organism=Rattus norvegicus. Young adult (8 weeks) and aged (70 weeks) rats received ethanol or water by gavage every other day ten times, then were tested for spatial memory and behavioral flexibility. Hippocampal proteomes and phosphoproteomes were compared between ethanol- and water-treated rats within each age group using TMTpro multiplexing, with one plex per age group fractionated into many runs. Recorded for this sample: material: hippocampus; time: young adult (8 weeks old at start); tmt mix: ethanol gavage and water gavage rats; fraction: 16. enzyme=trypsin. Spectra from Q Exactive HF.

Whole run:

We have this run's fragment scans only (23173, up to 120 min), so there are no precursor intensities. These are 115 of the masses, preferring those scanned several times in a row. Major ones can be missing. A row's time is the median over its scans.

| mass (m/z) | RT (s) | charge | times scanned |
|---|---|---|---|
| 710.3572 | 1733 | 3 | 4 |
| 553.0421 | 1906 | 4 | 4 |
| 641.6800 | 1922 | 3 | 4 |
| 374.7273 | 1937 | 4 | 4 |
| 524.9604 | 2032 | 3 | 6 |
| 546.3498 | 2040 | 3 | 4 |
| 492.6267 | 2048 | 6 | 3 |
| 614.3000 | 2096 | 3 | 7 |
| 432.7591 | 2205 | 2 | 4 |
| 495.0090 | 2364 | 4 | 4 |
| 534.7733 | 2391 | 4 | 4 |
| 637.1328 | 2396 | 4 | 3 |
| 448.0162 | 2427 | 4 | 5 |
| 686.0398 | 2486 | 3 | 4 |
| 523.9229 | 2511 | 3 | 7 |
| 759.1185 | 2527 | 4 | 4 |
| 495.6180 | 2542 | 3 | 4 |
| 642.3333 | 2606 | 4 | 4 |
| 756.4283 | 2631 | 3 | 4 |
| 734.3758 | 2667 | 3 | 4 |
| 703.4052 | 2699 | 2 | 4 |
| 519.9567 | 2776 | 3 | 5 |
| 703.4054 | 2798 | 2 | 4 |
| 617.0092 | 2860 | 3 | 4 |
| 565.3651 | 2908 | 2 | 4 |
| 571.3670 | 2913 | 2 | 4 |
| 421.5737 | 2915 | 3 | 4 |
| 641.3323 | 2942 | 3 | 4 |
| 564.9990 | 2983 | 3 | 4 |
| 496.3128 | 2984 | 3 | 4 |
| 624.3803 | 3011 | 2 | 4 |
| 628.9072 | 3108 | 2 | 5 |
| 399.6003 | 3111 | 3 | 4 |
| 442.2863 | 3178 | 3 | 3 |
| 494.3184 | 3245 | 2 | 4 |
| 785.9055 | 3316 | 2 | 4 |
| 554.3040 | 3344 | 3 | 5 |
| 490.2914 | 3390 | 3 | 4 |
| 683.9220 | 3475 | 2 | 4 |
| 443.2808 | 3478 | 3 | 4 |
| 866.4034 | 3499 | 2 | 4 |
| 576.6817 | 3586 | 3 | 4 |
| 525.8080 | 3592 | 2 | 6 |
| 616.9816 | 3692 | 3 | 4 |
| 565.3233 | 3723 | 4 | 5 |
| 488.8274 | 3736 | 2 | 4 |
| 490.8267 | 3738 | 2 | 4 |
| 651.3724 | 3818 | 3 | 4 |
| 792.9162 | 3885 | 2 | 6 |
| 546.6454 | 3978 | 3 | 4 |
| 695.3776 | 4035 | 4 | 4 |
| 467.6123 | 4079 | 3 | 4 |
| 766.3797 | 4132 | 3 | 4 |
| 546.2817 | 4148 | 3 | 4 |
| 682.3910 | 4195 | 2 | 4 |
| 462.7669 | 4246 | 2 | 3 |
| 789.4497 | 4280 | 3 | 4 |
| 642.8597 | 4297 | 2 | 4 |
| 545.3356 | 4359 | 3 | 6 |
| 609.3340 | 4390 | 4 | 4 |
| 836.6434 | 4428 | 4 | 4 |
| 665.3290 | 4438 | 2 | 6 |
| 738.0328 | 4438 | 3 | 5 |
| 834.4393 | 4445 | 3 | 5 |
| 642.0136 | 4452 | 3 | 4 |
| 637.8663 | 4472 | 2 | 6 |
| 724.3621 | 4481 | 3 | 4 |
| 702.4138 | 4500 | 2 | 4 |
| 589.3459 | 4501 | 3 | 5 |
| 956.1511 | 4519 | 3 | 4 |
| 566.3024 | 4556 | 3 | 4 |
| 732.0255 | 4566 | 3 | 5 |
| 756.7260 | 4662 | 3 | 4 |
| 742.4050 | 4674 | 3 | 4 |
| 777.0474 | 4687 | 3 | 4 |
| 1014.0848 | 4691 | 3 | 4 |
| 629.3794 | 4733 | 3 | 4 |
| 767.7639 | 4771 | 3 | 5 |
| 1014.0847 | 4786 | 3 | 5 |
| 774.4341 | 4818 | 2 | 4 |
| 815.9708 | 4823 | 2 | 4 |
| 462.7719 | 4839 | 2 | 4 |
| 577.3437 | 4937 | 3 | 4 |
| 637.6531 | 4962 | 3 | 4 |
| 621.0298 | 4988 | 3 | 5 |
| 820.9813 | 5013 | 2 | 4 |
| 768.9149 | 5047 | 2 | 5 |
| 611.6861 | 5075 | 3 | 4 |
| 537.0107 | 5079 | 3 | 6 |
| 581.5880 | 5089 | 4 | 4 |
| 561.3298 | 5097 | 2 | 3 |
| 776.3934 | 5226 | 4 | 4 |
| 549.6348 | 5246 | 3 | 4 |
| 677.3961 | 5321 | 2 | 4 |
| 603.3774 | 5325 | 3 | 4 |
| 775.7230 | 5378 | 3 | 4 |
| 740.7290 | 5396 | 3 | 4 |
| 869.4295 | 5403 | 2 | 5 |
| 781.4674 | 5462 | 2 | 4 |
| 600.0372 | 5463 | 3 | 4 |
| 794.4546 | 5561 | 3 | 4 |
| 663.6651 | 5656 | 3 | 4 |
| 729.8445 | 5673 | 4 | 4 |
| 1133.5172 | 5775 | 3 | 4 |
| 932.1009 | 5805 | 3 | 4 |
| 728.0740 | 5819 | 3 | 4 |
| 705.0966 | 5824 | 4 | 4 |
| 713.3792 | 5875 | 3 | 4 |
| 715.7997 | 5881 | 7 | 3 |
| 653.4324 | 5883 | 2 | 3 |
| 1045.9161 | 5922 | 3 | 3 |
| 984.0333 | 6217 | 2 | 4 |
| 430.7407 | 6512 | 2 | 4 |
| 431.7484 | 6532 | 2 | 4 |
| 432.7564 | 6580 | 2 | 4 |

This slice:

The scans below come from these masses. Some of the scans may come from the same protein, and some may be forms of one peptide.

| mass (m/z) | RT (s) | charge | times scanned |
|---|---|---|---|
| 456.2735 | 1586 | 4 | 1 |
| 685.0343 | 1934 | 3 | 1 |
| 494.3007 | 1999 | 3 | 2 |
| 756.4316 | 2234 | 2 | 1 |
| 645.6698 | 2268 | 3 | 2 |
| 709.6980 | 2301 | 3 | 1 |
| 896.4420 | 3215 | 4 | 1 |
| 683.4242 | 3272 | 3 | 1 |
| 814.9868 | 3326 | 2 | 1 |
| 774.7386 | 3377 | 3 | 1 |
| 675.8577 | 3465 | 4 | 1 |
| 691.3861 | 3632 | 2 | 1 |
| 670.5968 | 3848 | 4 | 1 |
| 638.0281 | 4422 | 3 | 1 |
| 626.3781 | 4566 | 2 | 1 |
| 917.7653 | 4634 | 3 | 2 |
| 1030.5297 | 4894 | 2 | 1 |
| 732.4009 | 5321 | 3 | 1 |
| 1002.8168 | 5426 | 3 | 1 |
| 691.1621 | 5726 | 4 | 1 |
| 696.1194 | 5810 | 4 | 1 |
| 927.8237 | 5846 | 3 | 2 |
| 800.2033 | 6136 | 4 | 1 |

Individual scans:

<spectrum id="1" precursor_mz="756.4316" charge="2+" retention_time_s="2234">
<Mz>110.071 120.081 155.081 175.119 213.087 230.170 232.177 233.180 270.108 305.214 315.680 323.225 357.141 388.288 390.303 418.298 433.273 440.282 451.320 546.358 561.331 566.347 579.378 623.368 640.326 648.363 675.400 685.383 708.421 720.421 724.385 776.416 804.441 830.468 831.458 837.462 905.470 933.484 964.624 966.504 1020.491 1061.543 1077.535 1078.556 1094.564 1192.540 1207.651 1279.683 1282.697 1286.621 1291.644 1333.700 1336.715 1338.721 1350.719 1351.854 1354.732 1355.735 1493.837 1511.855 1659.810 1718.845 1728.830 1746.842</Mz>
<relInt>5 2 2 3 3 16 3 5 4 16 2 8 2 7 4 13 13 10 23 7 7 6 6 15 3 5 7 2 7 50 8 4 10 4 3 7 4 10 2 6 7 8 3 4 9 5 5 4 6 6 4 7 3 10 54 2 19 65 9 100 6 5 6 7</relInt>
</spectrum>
Fragment ions:
| m/z | ion |
|---|---|
| 305.214 | tag ion |
| 390.303 | a1 |
| 418.298 | b1 |
| 451.320 | y1 |
| 546.358 | b2 |
| 579.378 | y2 |
| 675.400 | b3 |
| 708.421 | y3 |
| 804.441 | b4 |
| 837.462 | y4 |
| 933.484 | b5 |
| 966.504 | y5 |
| 1061.543 | b6 |
| 1077.535 | y6-17 |
| 1094.564 | y6 |
| 1511.855 | precursor |
Best hit: (tmtpro)-LQEEEQK(tmtpro) - 99%

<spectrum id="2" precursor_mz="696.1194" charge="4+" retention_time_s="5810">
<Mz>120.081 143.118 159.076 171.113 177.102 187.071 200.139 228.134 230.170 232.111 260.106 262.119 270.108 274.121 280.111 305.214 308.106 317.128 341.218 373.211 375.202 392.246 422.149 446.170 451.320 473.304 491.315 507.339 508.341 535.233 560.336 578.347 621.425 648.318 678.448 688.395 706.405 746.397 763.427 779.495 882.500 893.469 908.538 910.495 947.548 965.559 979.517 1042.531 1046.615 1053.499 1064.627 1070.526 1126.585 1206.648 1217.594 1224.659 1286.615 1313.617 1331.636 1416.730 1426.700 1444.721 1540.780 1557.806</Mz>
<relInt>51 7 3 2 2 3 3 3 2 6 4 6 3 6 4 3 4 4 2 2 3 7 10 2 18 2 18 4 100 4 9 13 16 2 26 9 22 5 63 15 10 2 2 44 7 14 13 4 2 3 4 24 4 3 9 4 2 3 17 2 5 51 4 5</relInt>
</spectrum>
Fragment ions:
| m/z | ion |
|---|---|
| 120.081 | Imm-F |
| 143.118 | int. GL-28 |
| 159.076 | int. TG |
| 171.113 | int. GL |
| 187.071 | int. GE |
| 200.139 | int. NI-28 |
| 228.134 | int. NI |
| 232.111 | int. C(cam)V-28 |
| 260.106 | int. C(cam)V |
| 262.119 | int. FN |
| 274.121 | int. LC(cam) |
| 280.111 | int. FC(cam)-28 |
| 305.214 | tag ion |
| 308.106 | int. FC(cam) |
| 317.128 | int. C(cam)VG |
| 341.218 | int. NIL |
| 375.202 | int. FNI |
| 392.246 | b1 |
| 422.149 | int. C(cam)FN |
| 446.170 | int. C(cam)VGE |
| 451.320 | y1 |
| 473.304 | b2-18 |
| 491.315 | b2 |
| 508.341 | y2 |
| 535.233 | int. C(cam)FNI |
| 560.336 | b3-18 |
| 578.347 | b3 |
| 621.425 | y3 |
| 678.448 | y4 |
| 688.395 | b4-18 |
| 706.405 | b4 |
| 746.397 | b5-17 |
| 763.427 | b5 |
| 779.495 | y5 |
| 882.500 | a6 |
| 893.469 | b6-17 |
| 908.538 | y6 |
| 910.495 | b6 |
| 947.548 | y7-18 |
| 965.559 | y7 |
| 1042.531 | a7 |
| 1046.615 | y8-18 |
| 1053.499 | b7-17 |
| 1064.627 | y8 |
| 1070.526 | b7 |
| 1206.648 | y9-18 |
| 1217.594 | b8 |
| 1224.659 | y9 |
| 1313.617 | b9-18 |
| 1331.636 | b9 |
| 1416.730 | a10 |
| 1426.700 | b10-18 |
| 1444.721 | b10 |
| 1540.780 | b11-17 |
| 1557.806 | b11 |
Best hit: (tmtpro)-SVSQGFC(cam)FNILC(cam)VGETGLGK(tmtpro) - 99%

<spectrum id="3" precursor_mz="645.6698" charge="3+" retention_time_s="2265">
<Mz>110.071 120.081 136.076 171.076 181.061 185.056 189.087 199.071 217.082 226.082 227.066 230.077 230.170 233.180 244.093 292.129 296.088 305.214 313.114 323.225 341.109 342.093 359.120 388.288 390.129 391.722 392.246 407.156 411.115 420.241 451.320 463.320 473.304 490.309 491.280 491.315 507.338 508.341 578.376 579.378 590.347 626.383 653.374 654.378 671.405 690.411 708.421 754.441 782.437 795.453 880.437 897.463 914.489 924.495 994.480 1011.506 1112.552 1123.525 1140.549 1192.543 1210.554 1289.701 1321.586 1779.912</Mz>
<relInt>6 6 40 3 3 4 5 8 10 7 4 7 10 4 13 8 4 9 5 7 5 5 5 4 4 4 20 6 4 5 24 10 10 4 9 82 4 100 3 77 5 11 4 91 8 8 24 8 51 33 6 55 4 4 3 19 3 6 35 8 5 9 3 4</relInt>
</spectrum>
Fragment ions:
| m/z | ion |
|---|---|
| 136.076 | Imm-Y |
| 189.087 | int. ES-28 |
| 199.071 | int. ES-18 |
| 217.082 | int. ES |
| 230.077 | int. DN |
| 244.093 | int. QD |
| 292.129 | int. YQ |
| 305.214 | tag ion |
| 341.109 | int. DNE-18 |
| 359.120 | int. DNE |
| 392.246 | b1 |
| 407.156 | int. YQD |
| 451.320 | y1 |
| 463.320 | a2 |
| 473.304 | b2-18 |
| 491.315 | b2 |
| 508.341 | y2 |
| 579.378 | y3 |
| 626.383 | a3 |
| 654.378 | b3 |
| 690.411 | y4-18 |
| 708.421 | y4 |
| 754.441 | a4 |
| 782.437 | b4 |
| 795.453 | y5 |
| 880.437 | b5-17 |
| 897.463 | b5 |
| 924.495 | y6 |
| 994.480 | b6-17 |
| 1011.506 | b6 |
| 1112.552 | a7 |
| 1123.525 | b7-17 |
| 1140.549 | b7 |
| 1210.554 | b8-17 |
Best hit: (tmtpro)-SVYQDNESEAGK(tmtpro) - 99%

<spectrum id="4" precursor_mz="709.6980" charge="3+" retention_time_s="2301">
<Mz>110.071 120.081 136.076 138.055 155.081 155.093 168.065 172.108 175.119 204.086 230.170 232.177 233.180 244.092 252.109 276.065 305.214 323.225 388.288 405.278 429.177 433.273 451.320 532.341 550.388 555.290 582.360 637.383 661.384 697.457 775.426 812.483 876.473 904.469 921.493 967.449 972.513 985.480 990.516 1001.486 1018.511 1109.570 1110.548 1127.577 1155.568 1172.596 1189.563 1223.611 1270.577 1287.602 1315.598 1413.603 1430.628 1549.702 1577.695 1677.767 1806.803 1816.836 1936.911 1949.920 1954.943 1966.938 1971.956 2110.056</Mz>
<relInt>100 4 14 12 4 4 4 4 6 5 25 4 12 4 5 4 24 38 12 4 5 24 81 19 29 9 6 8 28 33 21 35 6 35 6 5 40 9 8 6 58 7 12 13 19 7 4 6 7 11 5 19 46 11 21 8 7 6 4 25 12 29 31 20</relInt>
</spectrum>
Fragment ions:
| m/z | ion |
|---|---|
| 110.071 | Imm-H |
| 120.081 | Imm-F |
| 244.092 | int. EN |
| 252.109 | int. NH |
| 276.065 | int. C(cam)D |
| 305.214 | tag ion |
| 405.278 | a1 |
| 433.273 | b1 |
| 451.320 | y1 |
| 532.341 | b2 |
| 550.388 | y2 |
| 555.290 | y6(2+) |
| 661.384 | b3 |
| 697.457 | y3 |
| 775.426 | b4 |
| 812.483 | y4 |
| 876.473 | a5 |
| 904.469 | b5 |
| 972.513 | y5 |
| 990.516 | a6 |
| 1001.486 | b6-17 |
| 1018.511 | b6 |
| 1109.570 | y6 |
| 1127.577 | a7 |
| 1155.568 | b7 |
| 1223.611 | y7 |
| 1287.602 | a8 |
| 1315.598 | b8 |
| 1413.603 | b9-17 |
| 1430.628 | b9 |
| 1549.702 | a10 |
| 1577.695 | b10 |
Best hit: (tmtpro)-QVENENHC(cam)DFVK(tmtpro) - 99%

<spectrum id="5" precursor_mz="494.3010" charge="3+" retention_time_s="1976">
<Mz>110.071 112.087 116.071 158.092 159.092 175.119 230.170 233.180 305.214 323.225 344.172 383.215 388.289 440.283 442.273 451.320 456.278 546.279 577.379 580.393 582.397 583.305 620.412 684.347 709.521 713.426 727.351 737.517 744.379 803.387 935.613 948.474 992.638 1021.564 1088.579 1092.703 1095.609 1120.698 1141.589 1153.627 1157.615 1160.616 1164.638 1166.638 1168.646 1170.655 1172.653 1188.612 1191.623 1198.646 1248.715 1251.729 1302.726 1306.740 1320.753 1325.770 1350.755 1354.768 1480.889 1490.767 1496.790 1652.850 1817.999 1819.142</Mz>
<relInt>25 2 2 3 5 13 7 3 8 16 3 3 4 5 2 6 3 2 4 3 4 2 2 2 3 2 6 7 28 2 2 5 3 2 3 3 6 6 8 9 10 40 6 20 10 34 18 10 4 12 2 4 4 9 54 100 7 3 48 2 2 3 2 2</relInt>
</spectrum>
Fragment ions:
| m/z | ion |
|---|---|
| 112.087 | Imm-R-17 |
| 158.092 | y1-17 |
| 159.092 | Imm-W |
| 175.119 | y1 |
| 305.214 | tag ion |
| 344.172 | y2-17 |
| 546.279 | y4 |
| 709.521 | a1 |
| 727.351 | y6-17 |
| 737.517 | b1 |
| 744.379 | y6 |
| 935.613 | b3 |
| 992.638 | b4 |
| 1092.703 | a5 |
| 1120.698 | b5 |
| 1480.889 | precursor |
Best hit: (tmtpro)-K(tmtpro)PTGQWR - 90%

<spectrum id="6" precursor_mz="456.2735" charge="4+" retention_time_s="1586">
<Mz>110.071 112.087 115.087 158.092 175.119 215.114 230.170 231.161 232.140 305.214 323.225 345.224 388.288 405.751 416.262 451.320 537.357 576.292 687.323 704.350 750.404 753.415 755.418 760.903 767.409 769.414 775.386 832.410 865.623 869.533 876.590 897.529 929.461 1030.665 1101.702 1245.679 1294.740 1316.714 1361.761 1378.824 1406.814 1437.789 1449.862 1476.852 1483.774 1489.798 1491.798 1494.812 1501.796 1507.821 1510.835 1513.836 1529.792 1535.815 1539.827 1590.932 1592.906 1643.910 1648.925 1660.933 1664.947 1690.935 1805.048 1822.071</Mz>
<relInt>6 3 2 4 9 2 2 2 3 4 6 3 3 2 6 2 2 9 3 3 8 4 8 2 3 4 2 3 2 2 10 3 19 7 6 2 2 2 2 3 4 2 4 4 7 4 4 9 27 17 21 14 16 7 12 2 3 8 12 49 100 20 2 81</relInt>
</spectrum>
Fragment ions:
| m/z | ion |
|---|---|
| 112.087 | Imm-R-17 |
| 158.092 | y1-17 |
| 175.119 | y1 |
| 215.114 | y2-17 |
| 231.161 | b1(2+) |
| 232.140 | y2 |
| 305.214 | tag ion |
| 345.224 | y3 |
| 416.262 | y4 |
| 576.292 | y5 |
| 687.323 | y6-17 |
| 704.350 | y6 |
| 775.386 | y7 |
| 832.410 | y8 |
| 865.623 | a2 |
| 876.590 | b2-17 |
| 929.461 | y9 |
| 1030.665 | b4-17 |
| 1101.702 | b5-17 |
| 1361.761 | y10 |
| 1378.824 | a7 |
| 1406.814 | b7 |
| 1590.932 | b9 |
| 1822.071 | precursor |
Best hit: (tmtpro)-RK(tmtpro)PGAQC(cam)ALGR - 99%

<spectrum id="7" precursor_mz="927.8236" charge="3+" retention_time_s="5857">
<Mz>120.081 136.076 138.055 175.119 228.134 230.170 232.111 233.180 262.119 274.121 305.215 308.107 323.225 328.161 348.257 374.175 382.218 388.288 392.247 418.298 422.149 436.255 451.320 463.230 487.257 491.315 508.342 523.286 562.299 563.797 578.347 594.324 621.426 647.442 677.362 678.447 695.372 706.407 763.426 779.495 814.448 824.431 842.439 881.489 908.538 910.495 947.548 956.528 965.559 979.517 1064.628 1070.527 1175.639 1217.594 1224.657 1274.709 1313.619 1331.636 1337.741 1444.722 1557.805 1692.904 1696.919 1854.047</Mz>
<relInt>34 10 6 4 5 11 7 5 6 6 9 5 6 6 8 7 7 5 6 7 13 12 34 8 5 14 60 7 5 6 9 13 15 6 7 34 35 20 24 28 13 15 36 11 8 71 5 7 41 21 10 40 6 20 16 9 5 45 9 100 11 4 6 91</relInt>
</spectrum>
The same neutral mass as scan 2, in a different charge state. Recurring here: scan 2's y2, y3, y4, y5, y6, y7, y8 and y9.
Fragment ions:
| m/z | ion |
|---|---|
| 120.081 | Imm-F |
| 228.134 | int. NI |
| 262.119 | int. FN |
| 274.121 | int. LC(cam) |
| 305.215 | tag ion |
| 308.107 | int. FC(cam) |
| 392.247 | b1 |
| 422.149 | int. C(cam)FN |
| 451.320 | y1 |
| 491.315 | b2 |
| 508.342 | y2 |
| 578.347 | b3 |
| 621.426 | y3 |
| 678.447 | y4 |
| 706.407 | b4 |
| 763.426 | b5 |
| 779.495 | y5 |
| 908.538 | y6 |
| 910.495 | b6 |
| 947.548 | y7-18 |
| 965.559 | y7 |
| 1064.628 | y8 |
| 1070.527 | b7 |
| 1217.594 | b8 |
| 1224.657 | y9 |
| 1313.619 | b9-18 |
| 1331.636 | b9 |
| 1337.741 | y10 |
| 1444.722 | b10 |
| 1557.805 | b11 |
Best hit: (tmtpro)-SVSQGFC(cam)FNILC(cam)VGETGLGK(tmtpro) - 99%

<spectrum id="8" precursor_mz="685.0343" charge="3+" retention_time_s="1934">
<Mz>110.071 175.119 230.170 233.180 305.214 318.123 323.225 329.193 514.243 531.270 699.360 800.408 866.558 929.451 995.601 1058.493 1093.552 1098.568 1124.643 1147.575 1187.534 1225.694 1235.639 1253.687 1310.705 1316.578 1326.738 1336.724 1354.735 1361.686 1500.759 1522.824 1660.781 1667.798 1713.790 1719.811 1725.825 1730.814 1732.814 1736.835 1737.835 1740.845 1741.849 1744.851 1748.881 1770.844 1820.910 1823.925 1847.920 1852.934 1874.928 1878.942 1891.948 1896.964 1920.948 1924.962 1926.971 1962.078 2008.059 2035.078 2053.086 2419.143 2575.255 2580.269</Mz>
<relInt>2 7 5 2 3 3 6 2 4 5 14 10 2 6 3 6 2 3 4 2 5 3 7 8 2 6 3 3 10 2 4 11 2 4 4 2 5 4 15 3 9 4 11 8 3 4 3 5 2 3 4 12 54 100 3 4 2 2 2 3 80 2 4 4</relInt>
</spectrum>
Fragment ions:
| m/z | ion |
|---|---|
| 175.119 | y1 |
| 305.214 | tag ion |
| 318.123 | y2-17 |
| 514.243 | y4-17 |
| 531.270 | y4 |
| 699.360 | y6 |
| 800.408 | y7 |
| 866.558 | b2 |
| 929.451 | y8 |
| 995.601 | b3 |
| 1058.493 | y9 |
| 1124.643 | b4 |
| 1187.534 | y10 |
| 1225.694 | a5 |
| 1253.687 | b5 |
| 1316.578 | y11 |
| 1326.738 | a6 |
| 1336.724 | b6-18 |
| 1354.735 | b6 |
| 1522.824 | b8 |
| 2053.086 | precursor |
Best hit: (tmtpro)-K(tmtpro)EEEETPAPVC(cam)R - 99%

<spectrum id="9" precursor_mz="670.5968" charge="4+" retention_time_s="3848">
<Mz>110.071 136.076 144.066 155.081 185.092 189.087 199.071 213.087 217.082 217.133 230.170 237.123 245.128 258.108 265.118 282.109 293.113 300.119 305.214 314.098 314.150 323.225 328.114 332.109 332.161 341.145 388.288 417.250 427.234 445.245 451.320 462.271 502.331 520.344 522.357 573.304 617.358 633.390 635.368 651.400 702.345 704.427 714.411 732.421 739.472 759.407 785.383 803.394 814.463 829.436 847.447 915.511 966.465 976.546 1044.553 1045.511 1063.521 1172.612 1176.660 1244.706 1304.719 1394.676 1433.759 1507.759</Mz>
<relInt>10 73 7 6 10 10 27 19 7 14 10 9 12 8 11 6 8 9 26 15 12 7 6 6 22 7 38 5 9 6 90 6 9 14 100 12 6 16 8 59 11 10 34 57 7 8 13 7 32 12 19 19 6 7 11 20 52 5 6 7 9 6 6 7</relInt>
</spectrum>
Fragment ions:
| m/z | ion |
|---|---|
| 136.076 | Imm-Y |
| 185.092 | int. DP-28 |
| 189.087 | a2 |
| 199.071 | b2-18 |
| 213.087 | int. DP |
| 217.082 | b2 |
| 217.133 | int. PF-28 |
| 237.123 | int. TY-28 |
| 245.128 | int. PF |
| 258.108 | int. QE |
| 265.118 | int. TY |
| 282.109 | int. PDS-18 |
| 293.113 | int. YE |
| 300.119 | int. PDS |
| 305.214 | tag ion |
| 314.098 | b3-18 |
| 314.150 | int. PFS-18 |
| 328.114 | int. DPD |
| 332.109 | b3 |
| 332.161 | int. PFS |
| 445.245 | int. PFSL |
| 451.320 | y1 |
| 502.331 | int. SK(tmtpro)-18 |
| 520.344 | int. SK(tmtpro) |
| 522.357 | y2 |
| 573.304 | int. PFSLQ |
| 617.358 | int. DSK(tmtpro)-18 |
| 633.390 | y3-18 |
| 635.368 | int. DSK(tmtpro) |
| 651.400 | y3 |
| 702.345 | int. PFSLQE |
| 732.421 | int. PDSK(tmtpro) |
| 814.463 | y4 |
| 915.511 | y5 |
| 976.546 | int. PDSK(tmtpro)PF |
| 1044.553 | y6 |
| 1045.511 | b7-18 |
| 1063.521 | b7 |
| 1172.612 | y7 |
| 1394.676 | b10 |
| 1507.759 | b11 |
Best hit: DTDPDSK(tmtpro)PFSLQETYEAK(tmtpro) - 99%

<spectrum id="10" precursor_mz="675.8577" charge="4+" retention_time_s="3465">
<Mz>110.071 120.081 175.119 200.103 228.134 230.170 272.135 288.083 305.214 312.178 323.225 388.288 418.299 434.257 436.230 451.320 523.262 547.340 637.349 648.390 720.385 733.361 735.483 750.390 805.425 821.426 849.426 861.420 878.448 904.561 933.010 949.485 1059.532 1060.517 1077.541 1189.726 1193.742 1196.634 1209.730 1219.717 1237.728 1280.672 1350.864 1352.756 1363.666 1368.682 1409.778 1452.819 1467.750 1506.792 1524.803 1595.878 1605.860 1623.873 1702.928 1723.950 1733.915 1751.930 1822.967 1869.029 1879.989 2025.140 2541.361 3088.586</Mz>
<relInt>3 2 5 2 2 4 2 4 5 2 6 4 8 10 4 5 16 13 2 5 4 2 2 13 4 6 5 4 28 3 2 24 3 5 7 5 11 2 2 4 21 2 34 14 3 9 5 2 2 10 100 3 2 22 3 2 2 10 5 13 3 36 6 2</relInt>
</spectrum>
Fragment ions:
| m/z | ion |
|---|---|
| 120.081 | Imm-F |
| 175.119 | y1 |
| 200.103 | int. QA |
| 228.134 | int. VQ |
| 272.135 | y2-17 |
| 288.083 | int. DGD |
| 305.214 | tag ion |
| 434.257 | b1 |
| 436.230 | y3 |
| 523.262 | y4 |
| 547.340 | b2 |
| 648.390 | a3 |
| 720.385 | int. K(tmtpro)DGD |
| 733.361 | y6-17 |
| 750.390 | y6 |
| 805.425 | b4 |
| 821.426 | y7 |
| 861.420 | y8-17 |
| 878.448 | y8 |
| 949.485 | y9 |
| 1059.532 | y10-18 |
| 1060.517 | y10-17 |
| 1077.541 | y10 |
| 1209.730 | a5 |
| 1219.717 | b5-18 |
| 1237.728 | b5 |
| 1352.756 | b6 |
| 1409.778 | b7 |
| 1506.792 | b8-18 |
| 1524.803 | b8 |
| 1595.878 | a9 |
| 1605.860 | b9-18 |
| 1623.873 | b9 |
| 1733.915 | b10-18 |
| 1751.930 | b10 |
| 1822.967 | b11 |
| 1879.989 | b12 |
Best hit: (tmtpro)-ELEEK(tmtpro)DGDVQAGANLSFNR - 99%

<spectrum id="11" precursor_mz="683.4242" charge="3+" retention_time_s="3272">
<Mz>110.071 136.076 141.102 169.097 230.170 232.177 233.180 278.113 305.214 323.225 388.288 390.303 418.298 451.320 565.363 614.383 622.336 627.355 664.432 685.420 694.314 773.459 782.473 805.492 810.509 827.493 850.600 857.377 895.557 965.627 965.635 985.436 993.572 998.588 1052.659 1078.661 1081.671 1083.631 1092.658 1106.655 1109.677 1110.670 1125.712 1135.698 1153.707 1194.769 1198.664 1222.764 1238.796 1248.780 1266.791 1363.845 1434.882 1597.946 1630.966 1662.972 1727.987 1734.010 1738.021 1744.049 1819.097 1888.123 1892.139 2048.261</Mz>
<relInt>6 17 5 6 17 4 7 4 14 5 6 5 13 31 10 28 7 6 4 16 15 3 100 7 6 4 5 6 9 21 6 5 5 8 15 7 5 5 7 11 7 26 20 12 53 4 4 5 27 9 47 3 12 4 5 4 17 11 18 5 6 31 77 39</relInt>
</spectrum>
Fragment ions:
| m/z | ion |
|---|---|
| 136.076 | Imm-Y |
| 141.102 | int. PA-28 |
| 169.097 | int. PA |
| 305.214 | tag ion |
| 390.303 | a1 |
| 418.298 | b1 |
| 451.320 | y1 |
| 614.383 | y2 |
| 685.420 | y3 |
| 782.473 | y4 |
| 850.600 | b2 |
| 895.557 | y5 |
| 965.627 | b3 |
| 1052.659 | b4 |
| 1083.631 | y7 |
| 1125.712 | a5 |
| 1135.698 | b5-18 |
| 1153.707 | b5 |
| 1198.664 | y8 |
| 1238.796 | a6 |
| 1248.780 | b6-18 |
| 1266.791 | b6 |
| 1363.845 | b7 |
| 1434.882 | b8 |
| 1597.946 | b9 |
| 1630.966 | y9 |
| 2048.261 | precursor |
Best hit: (tmtpro)-IK(tmtpro)DSTLPAYK(tmtpro) - 99%

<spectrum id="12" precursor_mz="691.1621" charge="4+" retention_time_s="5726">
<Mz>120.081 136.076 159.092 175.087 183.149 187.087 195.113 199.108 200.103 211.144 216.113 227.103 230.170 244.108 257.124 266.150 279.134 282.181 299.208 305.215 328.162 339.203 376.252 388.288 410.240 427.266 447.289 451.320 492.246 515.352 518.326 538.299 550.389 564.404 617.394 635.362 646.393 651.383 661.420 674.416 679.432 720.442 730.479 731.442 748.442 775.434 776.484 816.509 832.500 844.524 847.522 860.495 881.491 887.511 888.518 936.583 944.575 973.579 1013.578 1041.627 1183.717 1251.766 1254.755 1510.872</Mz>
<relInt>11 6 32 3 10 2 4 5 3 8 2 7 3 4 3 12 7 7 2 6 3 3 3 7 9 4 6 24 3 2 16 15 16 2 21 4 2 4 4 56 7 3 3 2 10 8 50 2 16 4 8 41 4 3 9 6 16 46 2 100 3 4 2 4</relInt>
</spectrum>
Fragment ions:
| m/z | ion |
|---|---|
| 159.092 | Imm-W |
| 183.149 | int. LP-28 |
| 195.113 | int. PP |
| 199.108 | int. PE-28 |
| 200.103 | int. AQ |
| 211.144 | int. LP |
| 216.113 | int. GW-28 |
| 227.103 | int. PE |
| 244.108 | int. GW |
| 257.124 | int. QQ |
| 266.150 | int. PPA |
| 282.181 | int. PLA |
| 305.215 | tag ion |
| 328.162 | int. AQQ |
| 339.203 | int. QPL |
| 376.252 | b1 |
| 410.240 | int. PLAQ |
| 447.289 | b2 |
| 451.320 | y1 |
| 492.246 | int. PPAPE |
| 518.326 | b3 |
| 538.299 | int. PLAQQ |
| 550.389 | y2 |
| 617.394 | b4 |
| 661.420 | y3-18 |
| 674.416 | b5 |
| 679.432 | y3 |
| 776.484 | y4 |
| 832.500 | a6 |
| 847.522 | y5 |
| 860.495 | b6 |
| 944.575 | y6 |
| 973.579 | b7 |
| 1041.627 | y7 |
| 1183.717 | b9 |
| 1251.766 | y9 |
| 1254.755 | b10 |
| 1510.872 | b12 |
Best hit: (tmtpro)-AAAVGWLPLAQQPLPPAPEVK(tmtpro) - 99%

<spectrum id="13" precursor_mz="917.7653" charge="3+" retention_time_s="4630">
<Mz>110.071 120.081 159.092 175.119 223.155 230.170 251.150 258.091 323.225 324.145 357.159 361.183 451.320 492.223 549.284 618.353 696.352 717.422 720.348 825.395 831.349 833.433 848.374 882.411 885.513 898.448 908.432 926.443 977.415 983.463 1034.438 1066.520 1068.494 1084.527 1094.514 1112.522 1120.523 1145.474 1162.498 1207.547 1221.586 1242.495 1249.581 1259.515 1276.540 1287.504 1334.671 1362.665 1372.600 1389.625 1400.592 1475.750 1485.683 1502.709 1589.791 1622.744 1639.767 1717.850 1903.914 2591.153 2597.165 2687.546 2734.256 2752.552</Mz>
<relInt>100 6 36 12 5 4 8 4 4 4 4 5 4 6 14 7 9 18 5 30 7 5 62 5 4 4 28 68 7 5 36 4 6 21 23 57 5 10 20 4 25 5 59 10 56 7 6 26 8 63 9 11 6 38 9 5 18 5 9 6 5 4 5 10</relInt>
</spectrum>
Fragment ions:
| m/z | ion |
|---|---|
| 110.071 | Imm-H |
| 120.081 | Imm-F |
| 159.092 | Imm-W |
| 175.119 | y1 |
| 223.155 | int. HL-28 |
| 251.150 | int. HL |
| 258.091 | int. PC(cam) |
| 324.145 | int. WH |
| 357.159 | int. PC(cam)V |
| 361.183 | y3 |
| 492.223 | y4 |
| 549.284 | b2 |
| 696.352 | b3 |
| 825.395 | b4 |
| 831.349 | y7-17 |
| 848.374 | y7 |
| 898.448 | a5 |
| 908.432 | b5-18 |
| 926.443 | b5 |
| 977.415 | y8 |
| 1034.438 | y9 |
| 1084.527 | a6 |
| 1094.514 | b6-18 |
| 1112.522 | b6 |
| 1145.474 | y10-17 |
| 1162.498 | y10 |
| 1221.586 | a7 |
| 1249.581 | b7 |
| 1259.515 | y11-17 |
| 1276.540 | y11 |
| 1334.671 | a8 |
| 1362.665 | b8 |
| 1372.600 | y12-17 |
| 1389.625 | y12 |
| 1475.750 | b9 |
| 1485.683 | y13-17 |
| 1502.709 | y13 |
| 1589.791 | b10 |
| 1622.744 | y14-17 |
| 1639.767 | y14 |
| 1717.850 | b11 |
| 1903.914 | b13 |
Best hit: (tmtpro)-EDFETWHLLNQGEPC(cam)VMGER - 99%

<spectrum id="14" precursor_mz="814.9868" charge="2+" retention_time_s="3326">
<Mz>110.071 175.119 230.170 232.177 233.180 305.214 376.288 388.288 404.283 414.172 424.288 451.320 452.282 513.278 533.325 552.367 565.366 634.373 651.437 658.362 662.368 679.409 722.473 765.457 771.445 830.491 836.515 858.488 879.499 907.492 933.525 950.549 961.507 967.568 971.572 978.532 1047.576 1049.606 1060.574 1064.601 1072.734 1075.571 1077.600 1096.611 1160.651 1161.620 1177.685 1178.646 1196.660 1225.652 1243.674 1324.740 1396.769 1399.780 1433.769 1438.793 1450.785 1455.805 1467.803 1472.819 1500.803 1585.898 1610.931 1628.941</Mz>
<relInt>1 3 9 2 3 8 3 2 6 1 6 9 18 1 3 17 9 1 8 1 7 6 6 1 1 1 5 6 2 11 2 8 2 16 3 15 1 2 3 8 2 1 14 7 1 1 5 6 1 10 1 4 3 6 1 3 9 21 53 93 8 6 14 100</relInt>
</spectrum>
Fragment ions:
| m/z | ion |
|---|---|
| 305.214 | tag ion |
| 414.172 | int. NNNA |
| 424.288 | a1 |
| 451.320 | y1 |
| 452.282 | b1 |
| 552.367 | y2 |
| 565.366 | b2 |
| 651.437 | y3 |
| 679.409 | b3 |
| 722.473 | y4 |
| 836.515 | y5 |
| 879.499 | a5 |
| 907.492 | b5 |
| 933.525 | y6-17 |
| 961.507 | b6-17 |
| 978.532 | b6 |
| 1047.576 | y7-17 |
| 1049.606 | a7 |
| 1060.574 | b7-17 |
| 1064.601 | y7 |
| 1077.600 | b7 |
| 1161.620 | b8-17 |
| 1177.685 | y8 |
| 1178.646 | b8 |
Best hit: (tmtpro)-FINNNAVTK(tmtpro) - 99%

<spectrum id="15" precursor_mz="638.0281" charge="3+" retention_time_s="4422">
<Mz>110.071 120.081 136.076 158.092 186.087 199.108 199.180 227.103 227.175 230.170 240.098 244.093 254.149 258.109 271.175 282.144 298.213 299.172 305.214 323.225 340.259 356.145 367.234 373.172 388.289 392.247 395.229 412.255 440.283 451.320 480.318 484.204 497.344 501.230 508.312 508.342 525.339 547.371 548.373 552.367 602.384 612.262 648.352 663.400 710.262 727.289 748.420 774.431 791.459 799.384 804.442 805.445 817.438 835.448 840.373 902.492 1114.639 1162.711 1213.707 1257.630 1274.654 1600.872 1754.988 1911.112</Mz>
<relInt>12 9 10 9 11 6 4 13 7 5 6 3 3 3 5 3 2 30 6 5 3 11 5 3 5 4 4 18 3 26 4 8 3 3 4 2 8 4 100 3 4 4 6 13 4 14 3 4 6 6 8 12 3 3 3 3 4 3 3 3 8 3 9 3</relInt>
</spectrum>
Fragment ions:
| m/z | ion |
|---|---|
| 158.092 | a2 |
| 186.087 | b2 |
| 199.108 | int. PE-28 |
| 199.180 | int. LL-28 |
| 227.103 | int. PE |
| 227.175 | int. LL |
| 240.098 | int. EQ-18 |
| 244.093 | int. QD |
| 258.109 | int. EQ |
| 271.175 | a3 |
| 282.144 | b3-17 |
| 298.213 | int. ALL |
| 299.172 | b3 |
| 305.214 | tag ion |
| 340.259 | int. LLL |
| 356.145 | int. PEE |
| 395.229 | b4-17 |
| 412.255 | b4 |
| 451.320 | y1 |
| 484.204 | int. PEEQ |
| 497.344 | a5 |
| 508.312 | b5-17 |
| 525.339 | b5 |
| 548.373 | y2 |
| 612.262 | int. PEEQQ |
| 663.400 | y3 |
| 727.289 | int. PEEQQD |
| 774.431 | y4-17 |
| 791.459 | y4 |
| 902.492 | y5-17 |
| 1257.630 | y8-17 |
| 1274.654 | y8 |
Best hit: NALLLLPEEQQDPK(tmtpro) - 99%

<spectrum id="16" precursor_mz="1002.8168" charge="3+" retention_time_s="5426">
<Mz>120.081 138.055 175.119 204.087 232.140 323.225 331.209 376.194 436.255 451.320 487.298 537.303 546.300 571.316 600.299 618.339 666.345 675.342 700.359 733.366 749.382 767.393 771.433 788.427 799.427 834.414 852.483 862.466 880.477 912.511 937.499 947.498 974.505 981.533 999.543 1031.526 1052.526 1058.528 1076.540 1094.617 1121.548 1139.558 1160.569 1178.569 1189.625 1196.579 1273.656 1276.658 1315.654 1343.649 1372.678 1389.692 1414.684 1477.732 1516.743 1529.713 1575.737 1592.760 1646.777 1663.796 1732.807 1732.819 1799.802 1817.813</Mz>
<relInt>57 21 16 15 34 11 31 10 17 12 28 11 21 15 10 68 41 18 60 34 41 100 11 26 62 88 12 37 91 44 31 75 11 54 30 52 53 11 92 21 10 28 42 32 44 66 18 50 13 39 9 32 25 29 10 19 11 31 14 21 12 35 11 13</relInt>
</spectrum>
Fragment ions:
| m/z | ion |
|---|---|
| 120.081 | Imm-F |
| 175.119 | y1 |
| 232.140 | y2 |
| 331.209 | y3 |
| 436.255 | b1 |
| 487.298 | y5 |
| 537.303 | b2 |
| 618.339 | y6 |
| 666.345 | b3 |
| 733.366 | y7 |
| 749.382 | b4-18 |
| 767.393 | b4 |
| 834.414 | y8 |
| 852.483 | a5 |
| 862.466 | b5-18 |
| 880.477 | b5 |
| 937.499 | b6 |
| 947.498 | y9 |
| 1052.526 | b7 |
| 1058.528 | y10-18 |
| 1076.540 | y10 |
| 1121.548 | b8-18 |
| 1139.558 | b8 |
| 1178.569 | b9-18 |
| 1189.625 | y11 |
| 1196.579 | b9 |
| 1276.658 | y12 |
| 1315.654 | a10 |
| 1343.649 | b10 |
| 1372.678 | y13-18 |
| 1414.684 | b11 |
| 1477.732 | y14 |
| 1529.713 | b12 |
| 1575.737 | y15-17 |
| 1592.760 | y15 |
| 1646.777 | y16-17 |
| 1663.796 | y16 |
| 1799.802 | b15-18 |
| 1817.813 | b15 |
Best hit: (tmtpro)-MTETIGDSGFADSNSLEITDMGVVGR - 99%

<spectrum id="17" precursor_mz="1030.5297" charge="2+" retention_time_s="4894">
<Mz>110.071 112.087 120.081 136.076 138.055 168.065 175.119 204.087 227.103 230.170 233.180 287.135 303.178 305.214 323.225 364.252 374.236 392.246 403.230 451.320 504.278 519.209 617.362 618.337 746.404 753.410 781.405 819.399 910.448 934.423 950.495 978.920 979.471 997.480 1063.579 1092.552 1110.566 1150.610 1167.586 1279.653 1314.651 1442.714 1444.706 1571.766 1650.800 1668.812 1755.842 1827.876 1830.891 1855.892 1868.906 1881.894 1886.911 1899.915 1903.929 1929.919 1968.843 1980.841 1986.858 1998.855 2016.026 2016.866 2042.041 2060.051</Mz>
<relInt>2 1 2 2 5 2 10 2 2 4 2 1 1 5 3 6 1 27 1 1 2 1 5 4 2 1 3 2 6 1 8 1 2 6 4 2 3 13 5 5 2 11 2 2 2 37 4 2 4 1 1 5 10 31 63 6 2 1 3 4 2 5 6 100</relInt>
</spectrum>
Fragment ions:
| m/z | ion |
|---|---|
| 112.087 | Imm-R-17 |
| 120.081 | Imm-F |
| 136.076 | Imm-Y |
| 175.119 | y1 |
| 287.135 | y2-17 |
| 305.214 | tag ion |
| 364.252 | a1 |
| 392.246 | b1 |
| 403.230 | y3 |
| 504.278 | y4 |
| 519.209 | int. PEYE |
| 617.362 | y5 |
| 618.337 | b3 |
| 746.404 | y6 |
| 753.410 | a4 |
| 781.405 | b4 |
| 910.448 | b5 |
| 950.495 | y8 |
| 979.471 | b6-18 |
| 997.480 | b6 |
| 1063.579 | y9 |
| 1092.552 | b7-18 |
| 1110.566 | b7 |
| 1150.610 | y10 |
| 1167.586 | b8 |
| 1279.653 | y11 |
| 1314.651 | b9 |
| 1442.714 | y12 |
| 1571.766 | y13 |
| 1650.800 | y14-18 |
| 1668.812 | y14 |
| 2060.051 | precursor |
Best hit: (tmtpro)-SPEYESLGFELTVER - 99%

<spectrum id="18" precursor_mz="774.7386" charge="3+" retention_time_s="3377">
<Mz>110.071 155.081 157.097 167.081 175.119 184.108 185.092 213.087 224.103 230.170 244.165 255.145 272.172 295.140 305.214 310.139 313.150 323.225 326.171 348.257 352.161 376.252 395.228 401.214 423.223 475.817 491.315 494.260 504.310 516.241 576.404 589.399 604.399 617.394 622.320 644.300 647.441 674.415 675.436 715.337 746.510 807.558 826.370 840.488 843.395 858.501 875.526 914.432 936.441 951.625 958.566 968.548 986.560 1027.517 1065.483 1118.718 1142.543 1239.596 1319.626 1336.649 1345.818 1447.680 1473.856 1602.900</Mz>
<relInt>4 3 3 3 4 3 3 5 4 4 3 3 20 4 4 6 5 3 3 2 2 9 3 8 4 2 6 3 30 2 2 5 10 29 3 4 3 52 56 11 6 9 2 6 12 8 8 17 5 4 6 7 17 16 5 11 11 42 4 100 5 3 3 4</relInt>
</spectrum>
Fragment ions:
| m/z | ion |
|---|---|
| 155.081 | int. GP |
| 157.097 | int. PS-28 |
| 167.081 | int. PS-18 |
| 175.119 | y1 |
| 185.092 | int. PS |
| 213.087 | int. PD |
| 255.145 | y2-17 |
| 272.172 | y2 |
| 295.140 | int. PSQ-18 |
| 305.214 | tag ion |
| 310.139 | int. PPD |
| 313.150 | int. PSQ |
| 326.171 | int. PDL |
| 348.257 | a1 |
| 376.252 | b1 |
| 401.214 | y3 |
| 423.223 | int. PPDL |
| 494.260 | int. PPDLA |
| 504.310 | b2 |
| 516.241 | y4 |
| 589.399 | a3 |
| 617.394 | b3 |
| 622.320 | int. PPDLAQ |
| 644.300 | y5 |
| 674.415 | b4 |
| 715.337 | y6 |
| 826.370 | y7-17 |
| 840.488 | b6-18 |
| 843.395 | y7 |
| 858.501 | b6 |
| 914.432 | y8 |
| 958.566 | a7 |
| 968.548 | b7-18 |
| 986.560 | b7 |
| 1027.517 | y9 |
| 1142.543 | y10 |
| 1239.596 | y11 |
| 1319.626 | y12-17 |
| 1336.649 | y12 |
| 1447.680 | y13-17 |
Best hit: (tmtpro)-AQLGPSQPPDLAQAQDEPR - 99%

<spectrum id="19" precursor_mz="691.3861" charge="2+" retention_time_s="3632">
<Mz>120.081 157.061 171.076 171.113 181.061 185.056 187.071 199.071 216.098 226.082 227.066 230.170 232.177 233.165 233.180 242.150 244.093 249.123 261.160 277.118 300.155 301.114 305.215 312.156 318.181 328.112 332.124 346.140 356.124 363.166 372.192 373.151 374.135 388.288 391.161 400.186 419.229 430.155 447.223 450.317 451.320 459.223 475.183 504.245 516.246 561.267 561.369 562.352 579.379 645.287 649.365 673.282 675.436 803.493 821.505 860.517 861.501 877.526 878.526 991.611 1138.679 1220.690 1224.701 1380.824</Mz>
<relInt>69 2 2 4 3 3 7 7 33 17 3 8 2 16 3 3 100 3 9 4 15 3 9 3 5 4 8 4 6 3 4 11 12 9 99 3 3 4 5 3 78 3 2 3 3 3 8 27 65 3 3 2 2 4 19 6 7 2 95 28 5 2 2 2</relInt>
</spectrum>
Fragment ions:
| m/z | ion |
|---|---|
| 120.081 | Imm-F |
| 171.113 | int. LG |
| 187.071 | int. GE |
| 216.098 | a2 |
| 226.082 | b2-18 |
| 227.066 | b2-17 |
| 233.165 | int. FL-28 |
| 242.150 | int. LQ |
| 244.093 | b2 |
| 249.123 | int. EF-28 |
| 261.160 | int. FL |
| 277.118 | int. EF |
| 300.155 | int. LGE |
| 305.215 | tag ion |
| 318.181 | int. FLG |
| 363.166 | a3 |
| 373.151 | b3-18 |
| 374.135 | b3-17 |
| 391.161 | b3 |
| 447.223 | int. EFLG |
| 451.320 | y1 |
| 504.245 | b4 |
| 561.267 | b5 |
| 561.369 | y2-18 |
| 562.352 | y2-17 |
| 579.379 | y2 |
| 673.282 | b6-17 |
| 675.436 | y3-17 |
| 803.493 | y4-18 |
| 821.505 | y4 |
| 860.517 | y5-18 |
| 861.501 | y5-17 |
| 878.526 | y5 |
| 991.611 | y6 |
| 1138.679 | y7 |
Best hit: NEFLGELQK(tmtpro) - 99%

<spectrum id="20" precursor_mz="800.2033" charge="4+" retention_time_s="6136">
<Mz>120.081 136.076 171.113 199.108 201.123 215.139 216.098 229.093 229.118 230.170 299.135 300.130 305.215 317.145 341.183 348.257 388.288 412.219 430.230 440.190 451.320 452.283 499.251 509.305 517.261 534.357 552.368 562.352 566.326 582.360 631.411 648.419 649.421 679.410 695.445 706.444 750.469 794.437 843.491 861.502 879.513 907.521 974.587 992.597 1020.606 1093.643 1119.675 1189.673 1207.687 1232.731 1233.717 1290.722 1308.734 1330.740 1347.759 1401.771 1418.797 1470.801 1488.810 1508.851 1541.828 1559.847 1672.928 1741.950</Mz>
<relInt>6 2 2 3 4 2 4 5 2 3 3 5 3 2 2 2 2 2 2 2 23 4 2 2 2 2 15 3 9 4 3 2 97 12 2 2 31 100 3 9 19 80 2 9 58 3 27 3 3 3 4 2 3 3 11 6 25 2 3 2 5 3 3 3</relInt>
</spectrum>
Fragment ions:
| m/z | ion |
|---|---|
| 120.081 | Imm-F |
| 171.113 | int. GI |
| 199.108 | int. TP |
| 201.123 | int. IS |
| 215.139 | int. LT |
| 216.098 | int. TN |
| 229.093 | int. NN |
| 229.118 | int. ID |
| 299.135 | int. TNT-18 |
| 300.130 | int. NNA |
| 305.215 | tag ion |
| 317.145 | int. TNT |
| 430.230 | int. LTNT |
| 451.320 | y1 |
| 452.283 | b1 |
| 509.305 | b2 |
| 534.357 | y2-18 |
| 552.368 | y2 |
| 566.326 | b3 |
| 631.411 | y3-18 |
| 649.421 | y3 |
| 679.410 | b4 |
| 750.469 | y4 |
| 794.437 | b5 |
| 861.502 | y5-18 |
| 879.513 | y5 |
| 907.521 | b6 |
| 974.587 | y6-18 |
| 992.597 | y6 |
| 1020.606 | b7 |
| 1093.643 | y7 |
| 1119.675 | b8 |
| 1189.673 | y8-18 |
| 1207.687 | y8 |
| 1233.717 | b9 |
| 1290.722 | y9-18 |
| 1308.734 | y9 |
| 1330.740 | b10-17 |
| 1347.759 | b10 |
| 1401.771 | b11-17 |
| 1418.797 | b11 |
| 1488.810 | b12-17 |
| 1508.851 | y11 |
| 1559.847 | b13-17 |
| 1672.928 | b14-17 |
Best hit: (tmtpro)-FGGIDILVNNASAISLTNTLETPTK(tmtpro) - 99%

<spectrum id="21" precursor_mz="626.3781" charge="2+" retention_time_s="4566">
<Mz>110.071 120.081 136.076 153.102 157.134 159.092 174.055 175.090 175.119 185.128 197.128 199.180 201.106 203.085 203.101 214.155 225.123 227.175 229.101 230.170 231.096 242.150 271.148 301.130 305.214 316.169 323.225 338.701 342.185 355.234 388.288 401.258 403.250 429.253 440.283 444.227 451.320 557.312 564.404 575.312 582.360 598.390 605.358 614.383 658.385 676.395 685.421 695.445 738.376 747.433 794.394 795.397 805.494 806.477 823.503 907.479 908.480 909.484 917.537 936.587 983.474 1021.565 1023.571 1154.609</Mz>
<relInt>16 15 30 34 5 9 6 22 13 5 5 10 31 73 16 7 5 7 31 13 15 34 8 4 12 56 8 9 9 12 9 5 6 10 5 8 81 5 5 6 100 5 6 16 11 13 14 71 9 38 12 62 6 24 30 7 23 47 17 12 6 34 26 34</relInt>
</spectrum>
Fragment ions:
| m/z | ion |
|---|---|
| 175.090 | a2 |
| 203.085 | b2 |
| 305.214 | tag ion |
| 316.169 | b3 |
| 355.234 | int. ILQ |
| 401.258 | a4 |
| 429.253 | b4 |
| 451.320 | y1 |
| 557.312 | b5 |
| 582.360 | y2 |
| 695.445 | y3 |
| 805.494 | y4-18 |
| 806.477 | y4-17 |
| 823.503 | y4 |
| 936.587 | y5 |
Best hit: MAILQIMK(tmtpro) - 99%

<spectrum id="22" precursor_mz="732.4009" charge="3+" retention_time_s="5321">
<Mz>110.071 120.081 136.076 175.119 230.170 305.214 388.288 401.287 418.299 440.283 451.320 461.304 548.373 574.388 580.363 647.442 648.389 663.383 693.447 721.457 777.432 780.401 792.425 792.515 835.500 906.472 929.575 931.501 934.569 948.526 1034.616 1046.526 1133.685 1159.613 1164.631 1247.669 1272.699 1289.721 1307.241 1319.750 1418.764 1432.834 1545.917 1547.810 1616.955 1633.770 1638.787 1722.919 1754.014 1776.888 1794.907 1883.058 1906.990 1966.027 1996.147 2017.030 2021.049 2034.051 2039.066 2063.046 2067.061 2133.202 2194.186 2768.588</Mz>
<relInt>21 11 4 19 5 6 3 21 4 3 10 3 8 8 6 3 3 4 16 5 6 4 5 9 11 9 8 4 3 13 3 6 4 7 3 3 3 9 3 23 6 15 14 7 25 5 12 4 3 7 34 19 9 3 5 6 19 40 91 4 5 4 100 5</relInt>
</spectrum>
Fragment ions:
| m/z | ion |
|---|---|
| 120.081 | Imm-F |
| 175.119 | y1 |
| 305.214 | tag ion |
| 401.287 | y3 |
| 418.299 | b1 |
| 648.389 | b3 |
| 663.383 | y5 |
| 777.432 | b4 |
| 792.425 | y6 |
| 906.472 | b5 |
| 931.501 | y7-17 |
| 948.526 | y7 |
| 1046.526 | y8-17 |
| 1159.613 | y9-17 |
| 1247.669 | b8 |
| 1272.699 | y10-17 |
| 1289.721 | y10 |
| 1418.764 | y11 |
| 1547.810 | y12 |
| 1776.888 | b12-18 |
| 1794.907 | b12 |
Best hit: (tmtpro)-LTEEELLDREFDLLR - 99%

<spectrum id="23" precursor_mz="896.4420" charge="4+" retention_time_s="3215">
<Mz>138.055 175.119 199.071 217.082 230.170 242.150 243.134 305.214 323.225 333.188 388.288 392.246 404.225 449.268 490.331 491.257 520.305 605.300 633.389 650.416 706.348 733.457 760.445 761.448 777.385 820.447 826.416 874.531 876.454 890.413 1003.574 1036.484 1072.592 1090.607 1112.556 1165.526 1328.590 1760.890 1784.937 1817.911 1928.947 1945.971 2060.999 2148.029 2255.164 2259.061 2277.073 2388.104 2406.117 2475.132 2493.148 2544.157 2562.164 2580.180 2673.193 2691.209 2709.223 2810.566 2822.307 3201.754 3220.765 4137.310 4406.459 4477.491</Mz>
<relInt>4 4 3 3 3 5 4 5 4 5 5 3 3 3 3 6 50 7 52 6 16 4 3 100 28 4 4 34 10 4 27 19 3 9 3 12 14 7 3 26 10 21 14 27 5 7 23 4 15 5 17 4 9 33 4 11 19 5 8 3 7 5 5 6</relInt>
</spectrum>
Fragment ions:
| m/z | ion |
|---|---|
| 175.119 | y1 |
| 199.071 | int. ES-18 |
| 217.082 | int. ES |
| 242.150 | int. LQ |
| 243.134 | int. IE |
| 305.214 | tag ion |
| 333.188 | y3 |
| 392.246 | b1 |
| 404.225 | y4 |
| 449.268 | b2 |
| 490.331 | int. GK(tmtpro) |
| 491.257 | y5 |
| 520.305 | b3 |
| 605.300 | y6 |
| 633.389 | b4 |
| 706.348 | y7 |
| 733.457 | a5 |
| 761.448 | b5 |
| 777.385 | y8 |
| 874.531 | b6 |
| 876.454 | y9 |
| 1003.574 | b7 |
| 1036.484 | y10 |
| 1072.592 | b8-18 |
| 1090.607 | b8 |
| 1165.526 | y11 |
| 1328.590 | y12 |
| 1760.890 | y13 |
| 1817.911 | y14 |
| 1928.947 | y15-17 |
| 1945.971 | y15 |
| 2060.999 | y16 |
| 2148.029 | y17 |
| 2255.164 | b16 |
| 2259.061 | y18-18 |
| 2277.073 | y18 |
| 2388.104 | y19-18 |
| 2406.117 | y19 |
| 2475.132 | y20-18 |
| 2493.148 | y20 |
| 2562.164 | y21-18 |
| 2580.180 | y21 |
| 2691.209 | y22-18 |
| 2709.223 | y22 |
| 2822.307 | y23 |
Best hit: (tmtpro)-SGALQIESSEESDQGK(tmtpro)YEC(cam)VATNSAGTR - 99%

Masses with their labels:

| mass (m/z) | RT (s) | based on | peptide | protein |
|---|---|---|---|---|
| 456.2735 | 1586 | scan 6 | (tmtpro)-RK(tmtpro)PGAQC(cam)ALGR | Sorcs3 |
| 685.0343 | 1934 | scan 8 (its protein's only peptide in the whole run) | (tmtpro)-K(tmtpro)EEEETPAPVC(cam)R | Herc2 (rests on one peptide) |
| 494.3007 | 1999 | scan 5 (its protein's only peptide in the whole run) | (tmtpro)-K(tmtpro)PTGQWR | Ccdc9 (rests on one peptide) |
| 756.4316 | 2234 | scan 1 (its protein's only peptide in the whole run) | (tmtpro)-LQEEEQK(tmtpro) | Vangl2 (rests on one peptide) |
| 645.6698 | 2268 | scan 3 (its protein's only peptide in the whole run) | (tmtpro)-SVYQDNESEAGK(tmtpro) | Adgrl2 (rests on one peptide) |
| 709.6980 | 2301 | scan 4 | (tmtpro)-QVENENHC(cam)DFVK(tmtpro) | Septin11 (or a close relative) |
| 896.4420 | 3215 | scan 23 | (tmtpro)-SGALQIESSEESDQGK(tmtpro)YEC(cam)VATNSAGTR | Ptprf |
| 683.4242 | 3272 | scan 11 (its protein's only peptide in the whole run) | (tmtpro)-IK(tmtpro)DSTLPAYK(tmtpro) | Mrpl3 (rests on one peptide) |
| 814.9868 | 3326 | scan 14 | (tmtpro)-FINNNAVTK(tmtpro) | Cul1 |
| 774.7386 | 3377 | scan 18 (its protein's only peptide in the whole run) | (tmtpro)-AQLGPSQPPDLAQAQDEPR | RCG49429 (A6J305) (rests on one peptide) |
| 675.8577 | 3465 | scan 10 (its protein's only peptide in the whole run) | (tmtpro)-ELEEK(tmtpro)DGDVQAGANLSFNR | Dync1i1 (rests on one peptide) |
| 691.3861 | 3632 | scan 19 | NEFLGELQK(tmtpro) | Septin11 |
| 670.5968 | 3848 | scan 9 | DTDPDSK(tmtpro)PFSLQETYEAK(tmtpro) | Septin11 |
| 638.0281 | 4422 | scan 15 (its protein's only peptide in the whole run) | NALLLLPEEQQDPK(tmtpro) | Cnot10 (rests on one peptide) |
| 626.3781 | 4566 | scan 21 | MAILQIMK(tmtpro) | Trim28 |
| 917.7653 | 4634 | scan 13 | (tmtpro)-EDFETWHLLNQGEPC(cam)VMGER | Sorcs3 |
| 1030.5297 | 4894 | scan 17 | (tmtpro)-SPEYESLGFELTVER | Nt5c2 |
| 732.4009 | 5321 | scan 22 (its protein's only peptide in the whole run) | (tmtpro)-LTEEELLDREFDLLR | Bmp2k (rests on one peptide) |
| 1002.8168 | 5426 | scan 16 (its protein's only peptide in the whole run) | (tmtpro)-MTETIGDSGFADSNSLEITDMGVVGR | Adcyap1r1 (rests on one peptide) |
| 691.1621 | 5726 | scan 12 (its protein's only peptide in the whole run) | (tmtpro)-AAAVGWLPLAQQPLPPAPEVK(tmtpro) | Kcnd1 (rests on one peptide) |
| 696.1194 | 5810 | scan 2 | (tmtpro)-SVSQGFC(cam)FNILC(cam)VGETGLGK(tmtpro) | a variant or close relative of Septin11 |
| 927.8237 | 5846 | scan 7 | (tmtpro)-SVSQGFC(cam)FNILC(cam)VGETGLGK(tmtpro) | a variant or close relative of Septin11 |
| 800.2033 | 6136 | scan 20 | (tmtpro)-FGGIDILVNNASAISLTNTLETPTK(tmtpro) | Hsdl2 |

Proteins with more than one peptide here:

- Scans 2, 4, 7, 9 and 19: 4 peptides of Septin-11 (Septin11, B3GNI6) or of its close relatives.
- Scans 6 and 13: 2 peptides of VPS10 domain-containing receptor SorCS3 (Sorcs3, D4A2I9). These scans cover residues 696-715 and 721-731 of its 1219 residues.